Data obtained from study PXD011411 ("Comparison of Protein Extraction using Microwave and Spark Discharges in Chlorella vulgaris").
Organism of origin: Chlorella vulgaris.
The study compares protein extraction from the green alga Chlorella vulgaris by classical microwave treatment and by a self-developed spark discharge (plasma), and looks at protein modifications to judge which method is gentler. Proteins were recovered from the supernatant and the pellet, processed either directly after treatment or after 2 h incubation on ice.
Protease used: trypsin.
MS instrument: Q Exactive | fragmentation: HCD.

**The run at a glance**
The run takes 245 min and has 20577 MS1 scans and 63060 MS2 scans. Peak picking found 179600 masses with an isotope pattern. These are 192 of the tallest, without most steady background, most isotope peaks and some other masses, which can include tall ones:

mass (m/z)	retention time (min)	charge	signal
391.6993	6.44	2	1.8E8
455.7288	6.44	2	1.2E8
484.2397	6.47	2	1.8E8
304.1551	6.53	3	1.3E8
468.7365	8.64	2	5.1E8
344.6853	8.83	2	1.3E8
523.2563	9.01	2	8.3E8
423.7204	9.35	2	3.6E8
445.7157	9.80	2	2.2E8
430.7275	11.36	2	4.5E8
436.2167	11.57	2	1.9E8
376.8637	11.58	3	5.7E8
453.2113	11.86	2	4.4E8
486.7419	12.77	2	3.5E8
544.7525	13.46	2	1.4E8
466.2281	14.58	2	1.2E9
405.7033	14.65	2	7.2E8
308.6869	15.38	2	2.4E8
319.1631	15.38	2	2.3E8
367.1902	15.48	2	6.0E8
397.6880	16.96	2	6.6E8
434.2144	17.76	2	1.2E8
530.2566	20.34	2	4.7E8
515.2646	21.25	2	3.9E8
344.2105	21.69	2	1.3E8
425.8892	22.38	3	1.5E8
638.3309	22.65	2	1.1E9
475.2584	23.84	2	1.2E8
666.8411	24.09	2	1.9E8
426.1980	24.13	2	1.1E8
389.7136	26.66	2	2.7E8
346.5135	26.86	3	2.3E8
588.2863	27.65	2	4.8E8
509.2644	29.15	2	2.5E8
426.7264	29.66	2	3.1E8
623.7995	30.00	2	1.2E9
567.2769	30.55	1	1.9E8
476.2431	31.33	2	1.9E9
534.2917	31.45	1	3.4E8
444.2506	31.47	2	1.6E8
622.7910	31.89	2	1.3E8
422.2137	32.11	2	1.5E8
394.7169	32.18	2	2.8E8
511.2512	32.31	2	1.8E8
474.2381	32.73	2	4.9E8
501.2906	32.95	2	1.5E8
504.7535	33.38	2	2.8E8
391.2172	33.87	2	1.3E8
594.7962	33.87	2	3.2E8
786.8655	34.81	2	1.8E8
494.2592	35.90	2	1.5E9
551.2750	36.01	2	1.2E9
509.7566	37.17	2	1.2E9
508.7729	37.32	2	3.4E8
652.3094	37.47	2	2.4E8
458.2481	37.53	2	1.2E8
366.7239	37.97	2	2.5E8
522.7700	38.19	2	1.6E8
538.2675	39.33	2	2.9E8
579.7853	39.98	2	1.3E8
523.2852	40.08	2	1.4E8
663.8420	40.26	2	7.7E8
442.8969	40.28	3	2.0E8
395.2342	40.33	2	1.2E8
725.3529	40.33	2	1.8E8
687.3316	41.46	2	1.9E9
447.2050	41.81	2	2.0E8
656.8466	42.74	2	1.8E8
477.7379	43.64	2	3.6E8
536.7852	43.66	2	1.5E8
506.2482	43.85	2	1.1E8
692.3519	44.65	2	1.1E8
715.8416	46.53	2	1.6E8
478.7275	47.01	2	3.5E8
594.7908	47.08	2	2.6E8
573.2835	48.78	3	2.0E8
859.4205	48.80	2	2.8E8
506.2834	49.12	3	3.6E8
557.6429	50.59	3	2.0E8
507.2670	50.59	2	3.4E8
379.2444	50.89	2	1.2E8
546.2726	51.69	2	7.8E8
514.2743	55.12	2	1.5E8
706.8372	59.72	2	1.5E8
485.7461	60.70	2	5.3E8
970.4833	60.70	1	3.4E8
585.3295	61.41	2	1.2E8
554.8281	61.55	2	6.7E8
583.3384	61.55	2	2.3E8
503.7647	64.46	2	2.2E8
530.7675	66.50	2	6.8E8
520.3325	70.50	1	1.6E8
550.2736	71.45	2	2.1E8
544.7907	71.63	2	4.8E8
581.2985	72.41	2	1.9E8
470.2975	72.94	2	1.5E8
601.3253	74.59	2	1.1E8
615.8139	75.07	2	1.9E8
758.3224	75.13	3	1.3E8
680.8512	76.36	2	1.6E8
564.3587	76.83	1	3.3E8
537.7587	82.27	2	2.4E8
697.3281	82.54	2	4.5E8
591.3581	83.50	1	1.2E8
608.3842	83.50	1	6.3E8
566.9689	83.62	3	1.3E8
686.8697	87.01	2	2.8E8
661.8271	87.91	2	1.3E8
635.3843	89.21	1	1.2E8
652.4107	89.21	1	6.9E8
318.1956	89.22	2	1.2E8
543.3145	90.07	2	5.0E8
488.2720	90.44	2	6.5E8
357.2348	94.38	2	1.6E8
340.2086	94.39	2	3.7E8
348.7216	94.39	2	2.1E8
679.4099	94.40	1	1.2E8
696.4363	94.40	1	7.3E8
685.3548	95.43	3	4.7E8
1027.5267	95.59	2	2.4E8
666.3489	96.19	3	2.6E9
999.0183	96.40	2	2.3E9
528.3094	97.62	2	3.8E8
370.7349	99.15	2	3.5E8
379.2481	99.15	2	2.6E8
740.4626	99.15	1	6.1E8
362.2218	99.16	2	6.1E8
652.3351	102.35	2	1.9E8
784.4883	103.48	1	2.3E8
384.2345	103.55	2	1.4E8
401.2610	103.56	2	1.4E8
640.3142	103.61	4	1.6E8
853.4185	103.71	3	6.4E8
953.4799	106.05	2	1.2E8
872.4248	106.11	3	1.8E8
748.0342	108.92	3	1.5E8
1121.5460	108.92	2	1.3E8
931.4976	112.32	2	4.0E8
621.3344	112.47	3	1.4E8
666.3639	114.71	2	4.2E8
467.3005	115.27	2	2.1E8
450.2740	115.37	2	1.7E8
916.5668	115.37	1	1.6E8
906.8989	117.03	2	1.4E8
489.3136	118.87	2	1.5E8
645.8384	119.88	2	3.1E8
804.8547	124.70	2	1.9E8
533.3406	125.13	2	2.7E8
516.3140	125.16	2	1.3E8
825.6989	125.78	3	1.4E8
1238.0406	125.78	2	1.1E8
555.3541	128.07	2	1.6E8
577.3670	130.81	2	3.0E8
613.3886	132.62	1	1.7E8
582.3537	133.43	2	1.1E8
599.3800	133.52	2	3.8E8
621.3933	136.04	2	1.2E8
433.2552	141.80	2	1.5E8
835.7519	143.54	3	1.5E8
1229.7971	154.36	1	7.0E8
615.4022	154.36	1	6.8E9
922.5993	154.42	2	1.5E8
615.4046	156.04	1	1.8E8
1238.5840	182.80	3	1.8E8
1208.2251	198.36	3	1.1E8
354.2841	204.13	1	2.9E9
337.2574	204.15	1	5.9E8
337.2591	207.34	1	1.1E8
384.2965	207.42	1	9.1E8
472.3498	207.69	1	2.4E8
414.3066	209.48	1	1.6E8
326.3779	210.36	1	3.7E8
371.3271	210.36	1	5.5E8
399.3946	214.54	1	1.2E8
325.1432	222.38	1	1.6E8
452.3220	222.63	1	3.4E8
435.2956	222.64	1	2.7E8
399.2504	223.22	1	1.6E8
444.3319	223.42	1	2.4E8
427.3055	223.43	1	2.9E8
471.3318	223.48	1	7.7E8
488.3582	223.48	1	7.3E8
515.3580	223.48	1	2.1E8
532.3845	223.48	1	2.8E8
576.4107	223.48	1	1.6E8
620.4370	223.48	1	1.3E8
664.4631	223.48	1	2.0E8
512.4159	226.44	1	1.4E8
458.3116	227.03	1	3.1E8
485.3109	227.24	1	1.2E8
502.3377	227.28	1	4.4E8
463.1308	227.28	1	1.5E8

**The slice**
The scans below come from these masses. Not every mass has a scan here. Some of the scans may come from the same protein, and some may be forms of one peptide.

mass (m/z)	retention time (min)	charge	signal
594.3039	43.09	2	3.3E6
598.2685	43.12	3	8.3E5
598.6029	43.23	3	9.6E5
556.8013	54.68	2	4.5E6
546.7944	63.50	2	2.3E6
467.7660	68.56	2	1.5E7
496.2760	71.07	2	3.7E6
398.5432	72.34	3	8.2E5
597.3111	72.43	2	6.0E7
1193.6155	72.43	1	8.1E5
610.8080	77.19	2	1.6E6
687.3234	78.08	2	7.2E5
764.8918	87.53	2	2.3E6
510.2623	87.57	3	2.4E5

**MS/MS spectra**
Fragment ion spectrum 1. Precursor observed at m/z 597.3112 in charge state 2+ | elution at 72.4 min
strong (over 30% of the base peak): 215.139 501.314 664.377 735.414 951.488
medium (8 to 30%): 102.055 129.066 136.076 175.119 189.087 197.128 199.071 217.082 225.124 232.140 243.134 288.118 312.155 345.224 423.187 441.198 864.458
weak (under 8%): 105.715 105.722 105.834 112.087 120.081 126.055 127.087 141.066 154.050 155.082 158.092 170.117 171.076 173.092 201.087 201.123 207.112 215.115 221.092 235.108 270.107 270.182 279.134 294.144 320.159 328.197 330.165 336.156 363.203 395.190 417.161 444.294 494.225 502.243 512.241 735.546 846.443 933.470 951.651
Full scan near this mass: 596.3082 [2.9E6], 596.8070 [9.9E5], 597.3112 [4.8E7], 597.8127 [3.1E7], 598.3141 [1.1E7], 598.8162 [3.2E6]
Best hit: EISEAYGVLGR (prob. 99%)
Source protein: thioredoxin-dependent peroxiredoxin (D9Q98_001019, A0A9D4Z263)
Fragment assignments:
* 102.055 = a_1
* 112.087 = imm(R-17)
* 136.076 = imm(Y)
* 158.092 = y_1-17
* 173.092 = EA-28 internal
* 175.119 = y_1
* 189.087 = SE-28 internal
* 199.071 = SE-18 internal
* 201.087 = EA internal
* 201.123 = IS internal
* 207.112 = AY-28 internal
* 215.115 = y_2-17
* 215.139 = a_2
* 217.082 = SE internal
* 221.092 = YG internal
* 225.124 = b_2-18
* 232.140 = y_2
* 235.108 = AY internal
* 243.134 = b_2
* 270.107 = SEA-18 internal
* 270.182 = GVL internal
* 288.118 = SEA internal
* 312.155 = b_3-18
* 320.159 = YGV internal
* 328.197 = y_3-17
* 330.165 = b_3
* 345.224 = y_3
* 441.198 = b_4-18
* 444.294 = y_4
* 501.314 = y_5
* 664.377 = y_6
* 735.414 = y_7
* 846.443 = y_8-18
* 864.458 = y_8
* 933.470 = y_9-18
* 951.488 = y_9

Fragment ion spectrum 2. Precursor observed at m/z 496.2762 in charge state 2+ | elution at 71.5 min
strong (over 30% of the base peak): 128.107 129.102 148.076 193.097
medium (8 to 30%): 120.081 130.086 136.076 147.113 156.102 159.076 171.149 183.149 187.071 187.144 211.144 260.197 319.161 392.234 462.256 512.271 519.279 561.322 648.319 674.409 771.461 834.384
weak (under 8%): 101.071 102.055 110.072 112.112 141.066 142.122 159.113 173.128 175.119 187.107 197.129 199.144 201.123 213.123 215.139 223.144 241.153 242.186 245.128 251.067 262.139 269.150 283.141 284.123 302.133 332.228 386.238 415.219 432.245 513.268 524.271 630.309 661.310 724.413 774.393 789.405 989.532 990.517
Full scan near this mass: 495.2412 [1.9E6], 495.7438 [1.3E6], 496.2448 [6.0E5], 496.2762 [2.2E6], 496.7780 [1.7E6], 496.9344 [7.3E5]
Best hit: [Carbamidomethyl]-YPLVSDLK (prob. 90%)
Source protein: thioredoxin-dependent peroxiredoxin (D9Q98_001019, A0A9D4Z263)
Fragment assignments:
* 129.102 = y_1-18
* 130.086 = y_1-17
* 136.076 = imm(Y)
* 147.113 = y_1
* 193.097 = a_1
* 242.186 = y_2-18
* 260.197 = y_2
* 284.123 = VSD-18 internal
* 302.133 = VSD internal
* 386.238 = y_7^2
* 415.219 = LVSD internal
* 462.256 = y_4
* 512.271 = PLVSD internal
* 561.322 = y_5
* 674.409 = y_6
* 771.461 = y_7

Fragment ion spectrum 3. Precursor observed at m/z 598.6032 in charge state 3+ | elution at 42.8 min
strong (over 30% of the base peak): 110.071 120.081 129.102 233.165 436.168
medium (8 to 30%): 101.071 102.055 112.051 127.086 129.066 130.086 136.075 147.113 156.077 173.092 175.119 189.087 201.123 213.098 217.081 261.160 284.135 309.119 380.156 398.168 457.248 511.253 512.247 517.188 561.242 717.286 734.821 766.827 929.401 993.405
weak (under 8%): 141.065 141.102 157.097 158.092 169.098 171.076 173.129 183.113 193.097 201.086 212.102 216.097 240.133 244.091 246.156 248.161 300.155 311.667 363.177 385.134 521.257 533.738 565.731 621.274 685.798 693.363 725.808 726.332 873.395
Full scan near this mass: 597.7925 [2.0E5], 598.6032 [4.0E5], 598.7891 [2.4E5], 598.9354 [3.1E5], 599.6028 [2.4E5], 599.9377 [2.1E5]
Best hit: FIVTSDHGNADDM[Oxidation]AQR with an M+1 precursor (prob. 75%) or something else (prob. 25%)
Source protein: phosphoglycerate mutase (2,3-diphosphoglycerate-independent) (D9Q98_008974, A0A9D4TGZ8), if the peptide is right
Fragment assignments:
* 101.071 = imm(Q)
* 110.071 = imm(H)
* 120.081 = imm(F)
* 158.092 = y_1-17
* 175.119 = y_1
* 233.165 = a_2
* 261.160 = b_2
* 457.248 = y_4-64
* 521.257 = y_4
* 533.738 = y_10-64^2
* 565.731 = y_10^2
* 717.286 = y_13^2
* 734.821 = y_14-64^2
* 766.827 = y_14^2
* 929.401 = y_9-64
* 993.405 = y_9

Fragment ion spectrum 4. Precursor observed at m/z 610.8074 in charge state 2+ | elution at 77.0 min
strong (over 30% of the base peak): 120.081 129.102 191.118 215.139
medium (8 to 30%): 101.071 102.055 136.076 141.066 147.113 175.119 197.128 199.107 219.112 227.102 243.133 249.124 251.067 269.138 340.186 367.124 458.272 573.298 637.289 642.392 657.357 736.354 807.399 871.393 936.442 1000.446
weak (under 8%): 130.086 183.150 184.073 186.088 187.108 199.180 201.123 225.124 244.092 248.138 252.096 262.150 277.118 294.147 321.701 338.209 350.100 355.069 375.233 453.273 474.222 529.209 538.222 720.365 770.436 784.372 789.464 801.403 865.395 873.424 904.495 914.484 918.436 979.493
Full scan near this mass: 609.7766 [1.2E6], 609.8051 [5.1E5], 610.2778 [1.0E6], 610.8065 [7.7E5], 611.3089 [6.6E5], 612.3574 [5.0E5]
Best hit: ELLEVVDEM[Oxidation]K (prob. 99%)
Source protein: phosphoglycerate mutase (2,3-diphosphoglycerate-independent) (D9Q98_008974, A0A9D4TGZ8)
Fragment assignments:
* 102.055 = a_1
* 129.102 = y_1-18
* 130.086 = y_1-17
* 147.113 = y_1
* 215.139 = a_2
* 225.124 = b_2-18
* 243.133 = b_2
* 277.118 = y_2-17
* 294.147 = y_2
* 338.209 = b_3-18
* 474.222 = y_4-64
* 538.222 = y_4
* 637.289 = y_5
* 736.354 = y_6
* 801.403 = y_7-64
* 865.395 = y_7
* 914.484 = y_8-64

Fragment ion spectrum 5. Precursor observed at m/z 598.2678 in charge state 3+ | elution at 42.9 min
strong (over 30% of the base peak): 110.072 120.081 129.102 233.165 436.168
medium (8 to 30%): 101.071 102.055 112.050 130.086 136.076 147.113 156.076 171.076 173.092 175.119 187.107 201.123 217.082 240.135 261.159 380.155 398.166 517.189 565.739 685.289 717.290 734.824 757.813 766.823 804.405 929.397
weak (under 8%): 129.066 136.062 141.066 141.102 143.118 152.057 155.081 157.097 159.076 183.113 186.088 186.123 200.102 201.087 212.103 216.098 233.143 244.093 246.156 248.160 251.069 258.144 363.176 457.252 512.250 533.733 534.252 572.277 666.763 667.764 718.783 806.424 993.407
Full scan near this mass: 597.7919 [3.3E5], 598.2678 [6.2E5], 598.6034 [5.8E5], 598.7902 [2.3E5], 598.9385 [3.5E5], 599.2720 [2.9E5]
Best hit: FIVTSDHGNADDM[Oxidation]AQR (prob. 75%) or something else (prob. 25%)
Source protein: phosphoglycerate mutase (2,3-diphosphoglycerate-independent) (D9Q98_008974, A0A9D4TGZ8), if the peptide is right
Fragment assignments:
* 101.071 = imm(Q)
* 110.072 = imm(H)
* 120.081 = imm(F)
* 175.119 = y_1
* 233.165 = a_2
* 261.159 = b_2
* 457.252 = y_4-64
* 533.733 = y_10-64^2
* 565.739 = y_10^2
* 572.277 = y_5-64
* 666.763 = y_12^2
* 685.289 = y_13-64^2
* 717.290 = y_13^2
* 734.824 = y_14-64^2
* 757.813 = y_14-18^2
* 766.823 = y_14^2
* 993.407 = y_9

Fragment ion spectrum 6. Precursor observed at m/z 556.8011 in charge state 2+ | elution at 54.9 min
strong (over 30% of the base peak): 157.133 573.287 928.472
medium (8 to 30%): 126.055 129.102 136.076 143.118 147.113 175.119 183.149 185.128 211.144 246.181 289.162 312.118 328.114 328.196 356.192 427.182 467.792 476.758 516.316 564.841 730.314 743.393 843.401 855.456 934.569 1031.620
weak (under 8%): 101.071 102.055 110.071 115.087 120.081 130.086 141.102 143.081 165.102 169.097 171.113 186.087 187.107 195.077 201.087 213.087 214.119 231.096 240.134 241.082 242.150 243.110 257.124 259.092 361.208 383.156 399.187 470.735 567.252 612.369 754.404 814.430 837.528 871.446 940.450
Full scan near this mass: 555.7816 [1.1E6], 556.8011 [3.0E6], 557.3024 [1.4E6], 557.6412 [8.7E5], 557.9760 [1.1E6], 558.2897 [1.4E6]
Best hit: AIGGAGLPDDVK (prob. 99%)
Source protein: phosphoglycerate mutase (2,3-diphosphoglycerate-independent) (D9Q98_008974, A0A9D4TGZ8)
Fragment assignments:
* 129.102 = y_1-18
* 130.086 = y_1-17
* 147.113 = y_1
* 157.133 = a_2
* 185.128 = b_2
* 186.087 = GGA internal
* 242.150 = b_3
* 243.110 = GGAG internal
* 246.181 = y_2
* 328.114 = PDD internal
* 361.208 = y_3
* 427.182 = PDDV internal
* 573.287 = y_5
* 743.393 = y_7
* 814.430 = y_8
* 871.446 = y_9
* 928.472 = y_10

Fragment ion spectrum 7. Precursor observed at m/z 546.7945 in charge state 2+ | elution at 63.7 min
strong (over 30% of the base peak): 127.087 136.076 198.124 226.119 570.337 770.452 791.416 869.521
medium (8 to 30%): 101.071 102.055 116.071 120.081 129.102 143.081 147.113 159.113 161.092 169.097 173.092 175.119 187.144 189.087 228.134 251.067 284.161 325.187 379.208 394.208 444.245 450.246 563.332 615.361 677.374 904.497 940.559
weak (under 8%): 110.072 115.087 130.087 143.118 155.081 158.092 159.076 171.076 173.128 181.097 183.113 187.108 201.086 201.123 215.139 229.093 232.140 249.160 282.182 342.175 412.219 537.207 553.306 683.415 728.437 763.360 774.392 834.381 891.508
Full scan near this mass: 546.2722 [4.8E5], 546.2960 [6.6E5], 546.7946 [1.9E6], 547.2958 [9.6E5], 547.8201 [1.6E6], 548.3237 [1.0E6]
Best hit: STINNLAFGR (prob. 99%)
Source protein: thioredoxin-dependent peroxiredoxin (D9Q98_001019, A0A9D4Z263)
Fragment assignments:
* 120.081 = imm(F)
* 158.092 = y_1-17
* 161.092 = a_2
* 171.076 = b_2-18
* 175.119 = y_1
* 189.087 = b_2
* 232.140 = y_2
* 284.161 = b_3-18
* 342.175 = INN internal
* 379.208 = y_3
* 444.245 = y_8-17^2
* 450.246 = y_4
* 563.332 = y_5
* 677.374 = y_6
* 774.392 = y_7-17
* 791.416 = y_7
* 904.497 = y_8

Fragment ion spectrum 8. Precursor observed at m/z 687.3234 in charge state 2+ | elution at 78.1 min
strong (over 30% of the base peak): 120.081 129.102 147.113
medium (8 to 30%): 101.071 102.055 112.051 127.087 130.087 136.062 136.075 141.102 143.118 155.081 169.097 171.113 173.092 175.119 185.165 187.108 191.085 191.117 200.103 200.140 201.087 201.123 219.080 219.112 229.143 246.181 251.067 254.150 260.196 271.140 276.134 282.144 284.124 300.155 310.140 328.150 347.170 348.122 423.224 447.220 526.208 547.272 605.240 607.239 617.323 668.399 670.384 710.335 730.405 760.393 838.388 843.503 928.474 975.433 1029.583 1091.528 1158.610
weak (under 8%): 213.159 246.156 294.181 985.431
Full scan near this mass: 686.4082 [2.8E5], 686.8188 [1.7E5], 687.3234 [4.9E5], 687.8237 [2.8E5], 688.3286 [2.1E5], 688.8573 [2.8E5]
Best hit: FAGLM[Oxidation]QYDGDLK (prob. 99%)
Source protein: phosphoglycerate mutase (2,3-diphosphoglycerate-independent) (D9Q98_008974, A0A9D4TGZ8)
Fragment assignments:
* 101.071 = imm(Q)
* 120.081 = imm(F)
* 129.102 = y_1-18
* 130.087 = y_1-17
* 136.075 = imm(Y)
* 147.113 = y_1
* 191.117 = a_2
* 219.112 = b_2
* 260.196 = y_2
* 276.134 = b_3
* 547.272 = y_5
* 710.335 = y_6
* 838.388 = y_7
* 985.431 = y_8

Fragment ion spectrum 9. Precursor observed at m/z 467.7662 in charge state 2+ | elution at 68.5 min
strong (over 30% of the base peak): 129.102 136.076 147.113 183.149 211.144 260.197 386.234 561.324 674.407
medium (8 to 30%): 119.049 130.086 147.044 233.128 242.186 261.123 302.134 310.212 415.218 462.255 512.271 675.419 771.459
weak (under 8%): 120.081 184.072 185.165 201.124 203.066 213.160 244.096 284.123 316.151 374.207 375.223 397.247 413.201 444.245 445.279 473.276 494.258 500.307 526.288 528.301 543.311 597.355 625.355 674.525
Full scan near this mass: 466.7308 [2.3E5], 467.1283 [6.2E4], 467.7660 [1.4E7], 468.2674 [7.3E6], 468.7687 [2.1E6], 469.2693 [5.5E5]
Relative to scan 2, the neutral mass is about 57.02 Da lighter. Shared peaks include that scan's y_1, y_2, y_4, y_5, y_6, y_7 and y_7^2.
Best hit: YPLVSDLK (prob. 99%)
Source protein: thioredoxin-dependent peroxiredoxin (D9Q98_001019, A0A9D4Z263)
Fragment assignments:
* 129.102 = y_1-18
* 130.086 = y_1-17
* 136.076 = imm(Y)
* 147.113 = y_1
* 183.149 = PL-28 internal
* 185.165 = LV-28 internal
* 203.066 = SD internal
* 211.144 = PL internal
* 213.160 = LV internal
* 233.128 = a_2
* 242.186 = y_2-18
* 260.197 = y_2
* 261.123 = b_2
* 284.123 = VSD-18 internal
* 302.134 = VSD internal
* 310.212 = PLV internal
* 316.151 = SDL internal
* 374.207 = b_3
* 375.223 = y_3
* 386.234 = y_7^2
* 397.247 = PLVS internal
* 415.218 = LVSD internal
* 444.245 = y_4-18
* 445.279 = a_4
* 462.255 = y_4
* 473.276 = b_4
* 512.271 = PLVSD internal
* 543.311 = y_5-18
* 561.324 = y_5
* 625.355 = PLVSDL internal
* 674.407 = y_6
* 771.459 = y_7

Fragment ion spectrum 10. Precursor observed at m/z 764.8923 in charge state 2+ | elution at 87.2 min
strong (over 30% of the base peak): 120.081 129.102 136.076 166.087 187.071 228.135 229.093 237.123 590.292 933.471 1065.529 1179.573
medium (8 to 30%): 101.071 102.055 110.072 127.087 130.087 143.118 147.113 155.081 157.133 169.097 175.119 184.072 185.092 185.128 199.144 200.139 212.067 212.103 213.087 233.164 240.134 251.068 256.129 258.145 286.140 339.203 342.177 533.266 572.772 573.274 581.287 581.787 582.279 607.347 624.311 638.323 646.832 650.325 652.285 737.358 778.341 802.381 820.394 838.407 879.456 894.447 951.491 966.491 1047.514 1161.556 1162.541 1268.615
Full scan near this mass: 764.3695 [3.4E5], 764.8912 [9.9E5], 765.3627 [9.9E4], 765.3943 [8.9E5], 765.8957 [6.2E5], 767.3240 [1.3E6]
Best hit: EGVVQHSTINNLAF (prob. 99%)
Source protein: thioredoxin-dependent peroxiredoxin (D9Q98_001019, A0A9D4Z263)
Fragment assignments:
* 101.071 = imm(Q)
* 102.055 = a_1
* 110.072 = imm(H)
* 120.081 = imm(F)
* 157.133 = LA-28 internal
* 166.087 = y_1
* 185.128 = LA internal
* 187.071 = b_2
* 199.144 = VV internal
* 200.139 = VQ-28 internal
* 228.135 = VQ internal
* 229.093 = NN internal
* 237.123 = y_2
* 258.145 = a_3
* 286.140 = b_3
* 342.177 = INN internal
* 533.266 = b_10^2
* 581.287 = b_11-18^2
* 581.787 = b_11-18^2 13C
* 590.292 = b_11^2
* 638.323 = b_12-17^2
* 646.832 = b_12^2
* 650.325 = b_6
* 737.358 = b_7
* 820.394 = b_8-18
* 838.407 = b_8
* 879.456 = y_8
* 933.471 = b_9-18
* 951.491 = b_9
* 1047.514 = b_10-18
* 1065.529 = b_10
* 1161.556 = b_11-18
* 1162.541 = b_11-17
* 1179.573 = b_11

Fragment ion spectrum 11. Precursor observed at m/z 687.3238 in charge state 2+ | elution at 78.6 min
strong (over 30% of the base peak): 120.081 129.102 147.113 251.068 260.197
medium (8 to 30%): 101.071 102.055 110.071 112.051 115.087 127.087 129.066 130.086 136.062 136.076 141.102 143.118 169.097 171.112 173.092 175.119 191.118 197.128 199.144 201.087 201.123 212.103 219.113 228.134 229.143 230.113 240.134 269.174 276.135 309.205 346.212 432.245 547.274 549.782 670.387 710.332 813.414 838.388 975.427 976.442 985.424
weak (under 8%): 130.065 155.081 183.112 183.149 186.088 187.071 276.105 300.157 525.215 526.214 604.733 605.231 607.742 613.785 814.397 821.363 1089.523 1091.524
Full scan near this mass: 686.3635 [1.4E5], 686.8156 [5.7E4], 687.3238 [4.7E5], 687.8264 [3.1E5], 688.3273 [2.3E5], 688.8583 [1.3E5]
The same precursor as scan 8. The peaks in common include that scan's b_2, b_3, y_1, y_2, y_5, y_6, y_7 and y_8.
Best hit: FAGLM[Oxidation]QYDGDLK (prob. 99%)
Source protein: phosphoglycerate mutase (2,3-diphosphoglycerate-independent) (D9Q98_008974, A0A9D4TGZ8)
Fragment assignments:
* 101.071 = imm(Q)
* 120.081 = imm(F)
* 129.102 = y_1-18
* 130.086 = y_1-17
* 136.076 = imm(Y)
* 147.113 = y_1
* 191.118 = a_2
* 219.113 = b_2
* 260.197 = y_2
* 276.135 = b_3
* 432.245 = y_4
* 547.274 = y_5
* 613.785 = y_11^2
* 710.332 = y_6
* 821.363 = y_7-17
* 838.388 = y_7
* 985.424 = y_8

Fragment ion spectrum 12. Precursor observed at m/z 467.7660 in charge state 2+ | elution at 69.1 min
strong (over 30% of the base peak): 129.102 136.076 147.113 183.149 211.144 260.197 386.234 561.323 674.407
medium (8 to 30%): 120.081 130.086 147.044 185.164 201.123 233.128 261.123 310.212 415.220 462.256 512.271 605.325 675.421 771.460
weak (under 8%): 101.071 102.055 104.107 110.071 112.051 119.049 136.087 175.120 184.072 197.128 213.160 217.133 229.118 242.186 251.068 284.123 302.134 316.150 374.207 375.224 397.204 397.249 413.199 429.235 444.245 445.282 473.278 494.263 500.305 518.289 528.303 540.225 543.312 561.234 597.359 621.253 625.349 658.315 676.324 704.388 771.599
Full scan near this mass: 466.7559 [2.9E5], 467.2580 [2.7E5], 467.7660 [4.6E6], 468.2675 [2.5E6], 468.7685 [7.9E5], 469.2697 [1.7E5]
The same precursor as scan 9. Shared peaks include scan 9's y_1, y_2, y_3, y_4, y_5, y_6, y_7 and y_7^2.
Best hit: YPLVSDLK (prob. 99%)
Source protein: thioredoxin-dependent peroxiredoxin (D9Q98_001019, A0A9D4Z263)
Fragment assignments:
* 129.102 = y_1-18
* 130.086 = y_1-17
* 136.076 = imm(Y)
* 147.113 = y_1
* 183.149 = PL-28 internal
* 185.164 = LV-28 internal
* 201.123 = DL-28 internal
* 211.144 = PL internal
* 213.160 = LV internal
* 229.118 = DL internal
* 233.128 = a_2
* 242.186 = y_2-18
* 260.197 = y_2
* 261.123 = b_2
* 284.123 = VSD-18 internal
* 302.134 = VSD internal
* 310.212 = PLV internal
* 316.150 = SDL internal
* 374.207 = b_3
* 375.224 = y_3
* 386.234 = y_7^2
* 415.220 = LVSD internal
* 444.245 = y_4-18
* 445.282 = a_4
* 462.256 = y_4
* 473.278 = b_4
* 512.271 = PLVSD internal
* 543.312 = y_5-18
* 561.323 = y_5
* 674.407 = y_6
* 771.460 = y_7

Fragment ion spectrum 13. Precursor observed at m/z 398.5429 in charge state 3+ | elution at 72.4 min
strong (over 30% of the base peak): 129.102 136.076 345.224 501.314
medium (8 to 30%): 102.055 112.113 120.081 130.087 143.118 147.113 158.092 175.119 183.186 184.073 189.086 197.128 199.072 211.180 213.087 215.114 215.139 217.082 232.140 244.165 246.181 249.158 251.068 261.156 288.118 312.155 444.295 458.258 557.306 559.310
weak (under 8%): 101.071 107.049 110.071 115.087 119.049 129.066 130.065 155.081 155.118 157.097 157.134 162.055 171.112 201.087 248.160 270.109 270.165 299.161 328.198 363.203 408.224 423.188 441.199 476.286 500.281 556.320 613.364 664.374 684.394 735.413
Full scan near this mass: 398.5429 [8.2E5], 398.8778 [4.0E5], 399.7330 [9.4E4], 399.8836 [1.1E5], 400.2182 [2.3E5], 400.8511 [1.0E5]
Same neutral mass as scan 1, in a different charge state and at about the same time. The peaks in common include that scan's y_1, y_2, y_3, y_4, y_5, y_6 and y_7.
Best hit: EISEAYGVLGR (prob. 98%)
Source protein: thioredoxin-dependent peroxiredoxin (D9Q98_001019, A0A9D4Z263)
Fragment assignments:
* 102.055 = a_1
* 136.076 = imm(Y)
* 158.092 = y_1-17
* 175.119 = y_1
* 215.114 = y_2-17
* 215.139 = a_2
* 232.140 = y_2
* 270.109 = SEA-18 internal
* 288.118 = SEA internal
* 312.155 = b_3-18
* 328.198 = y_3-17
* 345.224 = y_3
* 441.199 = b_4-18
* 444.295 = y_4
* 501.314 = y_5
* 664.374 = y_6
* 735.413 = y_7

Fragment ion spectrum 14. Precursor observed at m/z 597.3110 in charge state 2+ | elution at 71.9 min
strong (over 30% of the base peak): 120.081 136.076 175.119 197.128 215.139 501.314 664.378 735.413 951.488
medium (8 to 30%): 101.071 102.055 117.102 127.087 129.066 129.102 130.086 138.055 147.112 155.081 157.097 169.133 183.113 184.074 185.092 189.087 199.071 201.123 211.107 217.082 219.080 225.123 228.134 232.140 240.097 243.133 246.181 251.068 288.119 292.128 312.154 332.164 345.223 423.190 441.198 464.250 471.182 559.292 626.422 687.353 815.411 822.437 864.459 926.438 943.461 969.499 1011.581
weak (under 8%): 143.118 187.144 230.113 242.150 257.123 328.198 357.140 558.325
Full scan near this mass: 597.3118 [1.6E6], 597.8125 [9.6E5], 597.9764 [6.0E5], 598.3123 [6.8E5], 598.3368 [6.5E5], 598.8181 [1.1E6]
Same precursor as scan 1. Recurring here: scan 1's y_1, y_2, y_3, y_5, y_6, y_7, y_8 and y_9.
Best hit: EISEAYGVLGR (prob. 99%)
Source protein: thioredoxin-dependent peroxiredoxin (D9Q98_001019, A0A9D4Z263)
Fragment assignments:
* 102.055 = a_1
* 129.102 = GV-28 internal
* 136.076 = imm(Y)
* 157.097 = GV internal
* 175.119 = y_1
* 183.113 = IS-18 internal
* 189.087 = SE-28 internal
* 199.071 = SE-18 internal
* 201.123 = IS internal
* 215.139 = a_2
* 217.082 = SE internal
* 225.123 = b_2-18
* 232.140 = y_2
* 243.133 = b_2
* 288.119 = SEA internal
* 292.128 = AYG internal
* 312.154 = b_3-18
* 328.198 = y_3-17
* 345.223 = y_3
* 441.198 = b_4-18
* 501.314 = y_5
* 664.378 = y_6
* 735.413 = y_7
* 864.459 = y_8
* 951.488 = y_9

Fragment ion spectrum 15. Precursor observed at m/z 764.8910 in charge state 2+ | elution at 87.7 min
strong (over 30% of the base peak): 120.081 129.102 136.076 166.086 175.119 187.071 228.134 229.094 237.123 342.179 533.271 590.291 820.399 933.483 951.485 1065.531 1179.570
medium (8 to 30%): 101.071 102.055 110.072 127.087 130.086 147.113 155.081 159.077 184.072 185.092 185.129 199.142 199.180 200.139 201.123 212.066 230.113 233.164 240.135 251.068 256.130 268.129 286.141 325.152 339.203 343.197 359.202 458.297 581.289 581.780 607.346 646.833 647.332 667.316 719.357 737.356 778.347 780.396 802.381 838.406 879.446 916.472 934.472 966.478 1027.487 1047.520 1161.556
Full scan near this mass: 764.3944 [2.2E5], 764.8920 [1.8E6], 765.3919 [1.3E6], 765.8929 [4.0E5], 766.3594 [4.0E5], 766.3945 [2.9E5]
Same precursor as scan 10. Shared peaks include that scan's b_9, b_10, b_10^2, b_11, b_11^2, b_12^2, y_1 and y_2.
Best hit: EGVVQHSTINNLAF (prob. 99%)
Source protein: thioredoxin-dependent peroxiredoxin (D9Q98_001019, A0A9D4Z263)
Fragment assignments:
* 101.071 = imm(Q)
* 102.055 = a_1
* 110.072 = imm(H)
* 120.081 = imm(F)
* 159.077 = a_2
* 166.086 = y_1
* 185.129 = LA internal
* 187.071 = b_2
* 199.142 = VV internal
* 200.139 = VQ-28 internal
* 228.134 = VQ internal
* 229.094 = NN internal
* 237.123 = y_2
* 268.129 = b_3-18
* 286.141 = b_3
* 342.179 = INN internal
* 533.271 = b_10^2
* 581.289 = b_11-18^2
* 581.780 = b_11-17^2
* 590.291 = b_11^2
* 646.833 = b_12^2
* 647.332 = b_12^2 13C
* 737.356 = b_7
* 820.399 = b_8-18
* 838.406 = b_8
* 933.483 = b_9-18
* 951.485 = b_9
* 1047.520 = b_10-18
* 1065.531 = b_10
* 1161.556 = b_11-18
* 1179.570 = b_11

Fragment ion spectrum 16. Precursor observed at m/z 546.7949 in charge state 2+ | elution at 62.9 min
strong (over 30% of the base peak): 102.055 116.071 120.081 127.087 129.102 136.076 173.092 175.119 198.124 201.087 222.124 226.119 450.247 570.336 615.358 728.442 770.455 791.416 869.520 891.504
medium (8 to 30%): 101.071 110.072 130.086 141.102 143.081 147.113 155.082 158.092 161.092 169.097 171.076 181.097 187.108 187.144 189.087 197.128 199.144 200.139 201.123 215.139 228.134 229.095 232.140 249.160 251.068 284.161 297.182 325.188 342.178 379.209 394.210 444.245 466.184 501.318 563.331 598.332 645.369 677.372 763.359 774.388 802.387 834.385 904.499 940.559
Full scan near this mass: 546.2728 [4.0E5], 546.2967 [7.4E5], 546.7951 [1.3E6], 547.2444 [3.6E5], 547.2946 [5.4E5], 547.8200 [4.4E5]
Same precursor as scan 7. Shared peaks include scan 7's y_1, y_2, y_3, y_4, y_5, y_6, y_7 and y_8.
Best hit: STINNLAFGR (prob. 99%)
Source protein: thioredoxin-dependent peroxiredoxin (D9Q98_001019, A0A9D4Z263)
Fragment assignments:
* 120.081 = imm(F)
* 158.092 = y_1-17
* 161.092 = a_2
* 171.076 = b_2-18
* 175.119 = y_1
* 189.087 = b_2
* 232.140 = y_2
* 284.161 = b_3-18
* 342.178 = INN internal
* 379.209 = y_3
* 450.247 = y_4
* 563.331 = y_5
* 677.372 = y_6
* 774.388 = y_7-17
* 791.416 = y_7
* 904.499 = y_8

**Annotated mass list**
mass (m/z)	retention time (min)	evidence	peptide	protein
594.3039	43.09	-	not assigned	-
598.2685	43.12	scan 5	FIVTSDHGNADDM[Oxidation]AQR (uncertain)	phosphoglycerate mutase (2,3-diphosphoglycerate-independent) (A0A9D4TGZ8), if the peptide is right
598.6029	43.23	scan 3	FIVTSDHGNADDM[Oxidation]AQR with an M+1 precursor (uncertain)	phosphoglycerate mutase (2,3-diphosphoglycerate-independent) (A0A9D4TGZ8), if the peptide is right
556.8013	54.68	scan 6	AIGGAGLPDDVK	phosphoglycerate mutase (2,3-diphosphoglycerate-independent) (A0A9D4TGZ8)
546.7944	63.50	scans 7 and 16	STINNLAFGR	thioredoxin-dependent peroxiredoxin (A0A9D4Z263)
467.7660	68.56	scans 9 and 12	YPLVSDLK	thioredoxin-dependent peroxiredoxin (A0A9D4Z263)
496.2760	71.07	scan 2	[Carbamidomethyl]-YPLVSDLK	thioredoxin-dependent peroxiredoxin (A0A9D4Z263)
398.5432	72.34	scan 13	EISEAYGVLGR	thioredoxin-dependent peroxiredoxin (A0A9D4Z263)
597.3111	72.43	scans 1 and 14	EISEAYGVLGR	thioredoxin-dependent peroxiredoxin (A0A9D4Z263)
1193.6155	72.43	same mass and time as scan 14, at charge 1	EISEAYGVLGR	thioredoxin-dependent peroxiredoxin (A0A9D4Z263)
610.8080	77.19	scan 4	ELLEVVDEM[Oxidation]K	phosphoglycerate mutase (2,3-diphosphoglycerate-independent) (A0A9D4TGZ8)
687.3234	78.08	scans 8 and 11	FAGLM[Oxidation]QYDGDLK	phosphoglycerate mutase (2,3-diphosphoglycerate-independent) (A0A9D4TGZ8)
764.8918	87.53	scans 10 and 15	EGVVQHSTINNLAF	thioredoxin-dependent peroxiredoxin (A0A9D4Z263)
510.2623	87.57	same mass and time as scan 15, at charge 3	EGVVQHSTINNLAF	thioredoxin-dependent peroxiredoxin (A0A9D4Z263)

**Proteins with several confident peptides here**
- Scans 1, 2, 7, 9, 10, 12, 13, 14, 15 and 16: 4 peptides of thioredoxin-dependent peroxiredoxin (D9Q98_001019, A0A9D4Z263). These scans cover residues 143-150, 152-162 and 176-191 of its 239 residues.
- Scans 4, 6, 8 and 11: 3 peptides of phosphoglycerate mutase (2,3-diphosphoglycerate-independent) (D9Q98_008974, A0A9D4TGZ8). These scans cover residues 314-325, 452-461 and 507-518 of its 554 residues. Scans 3 and 5 may belong here too.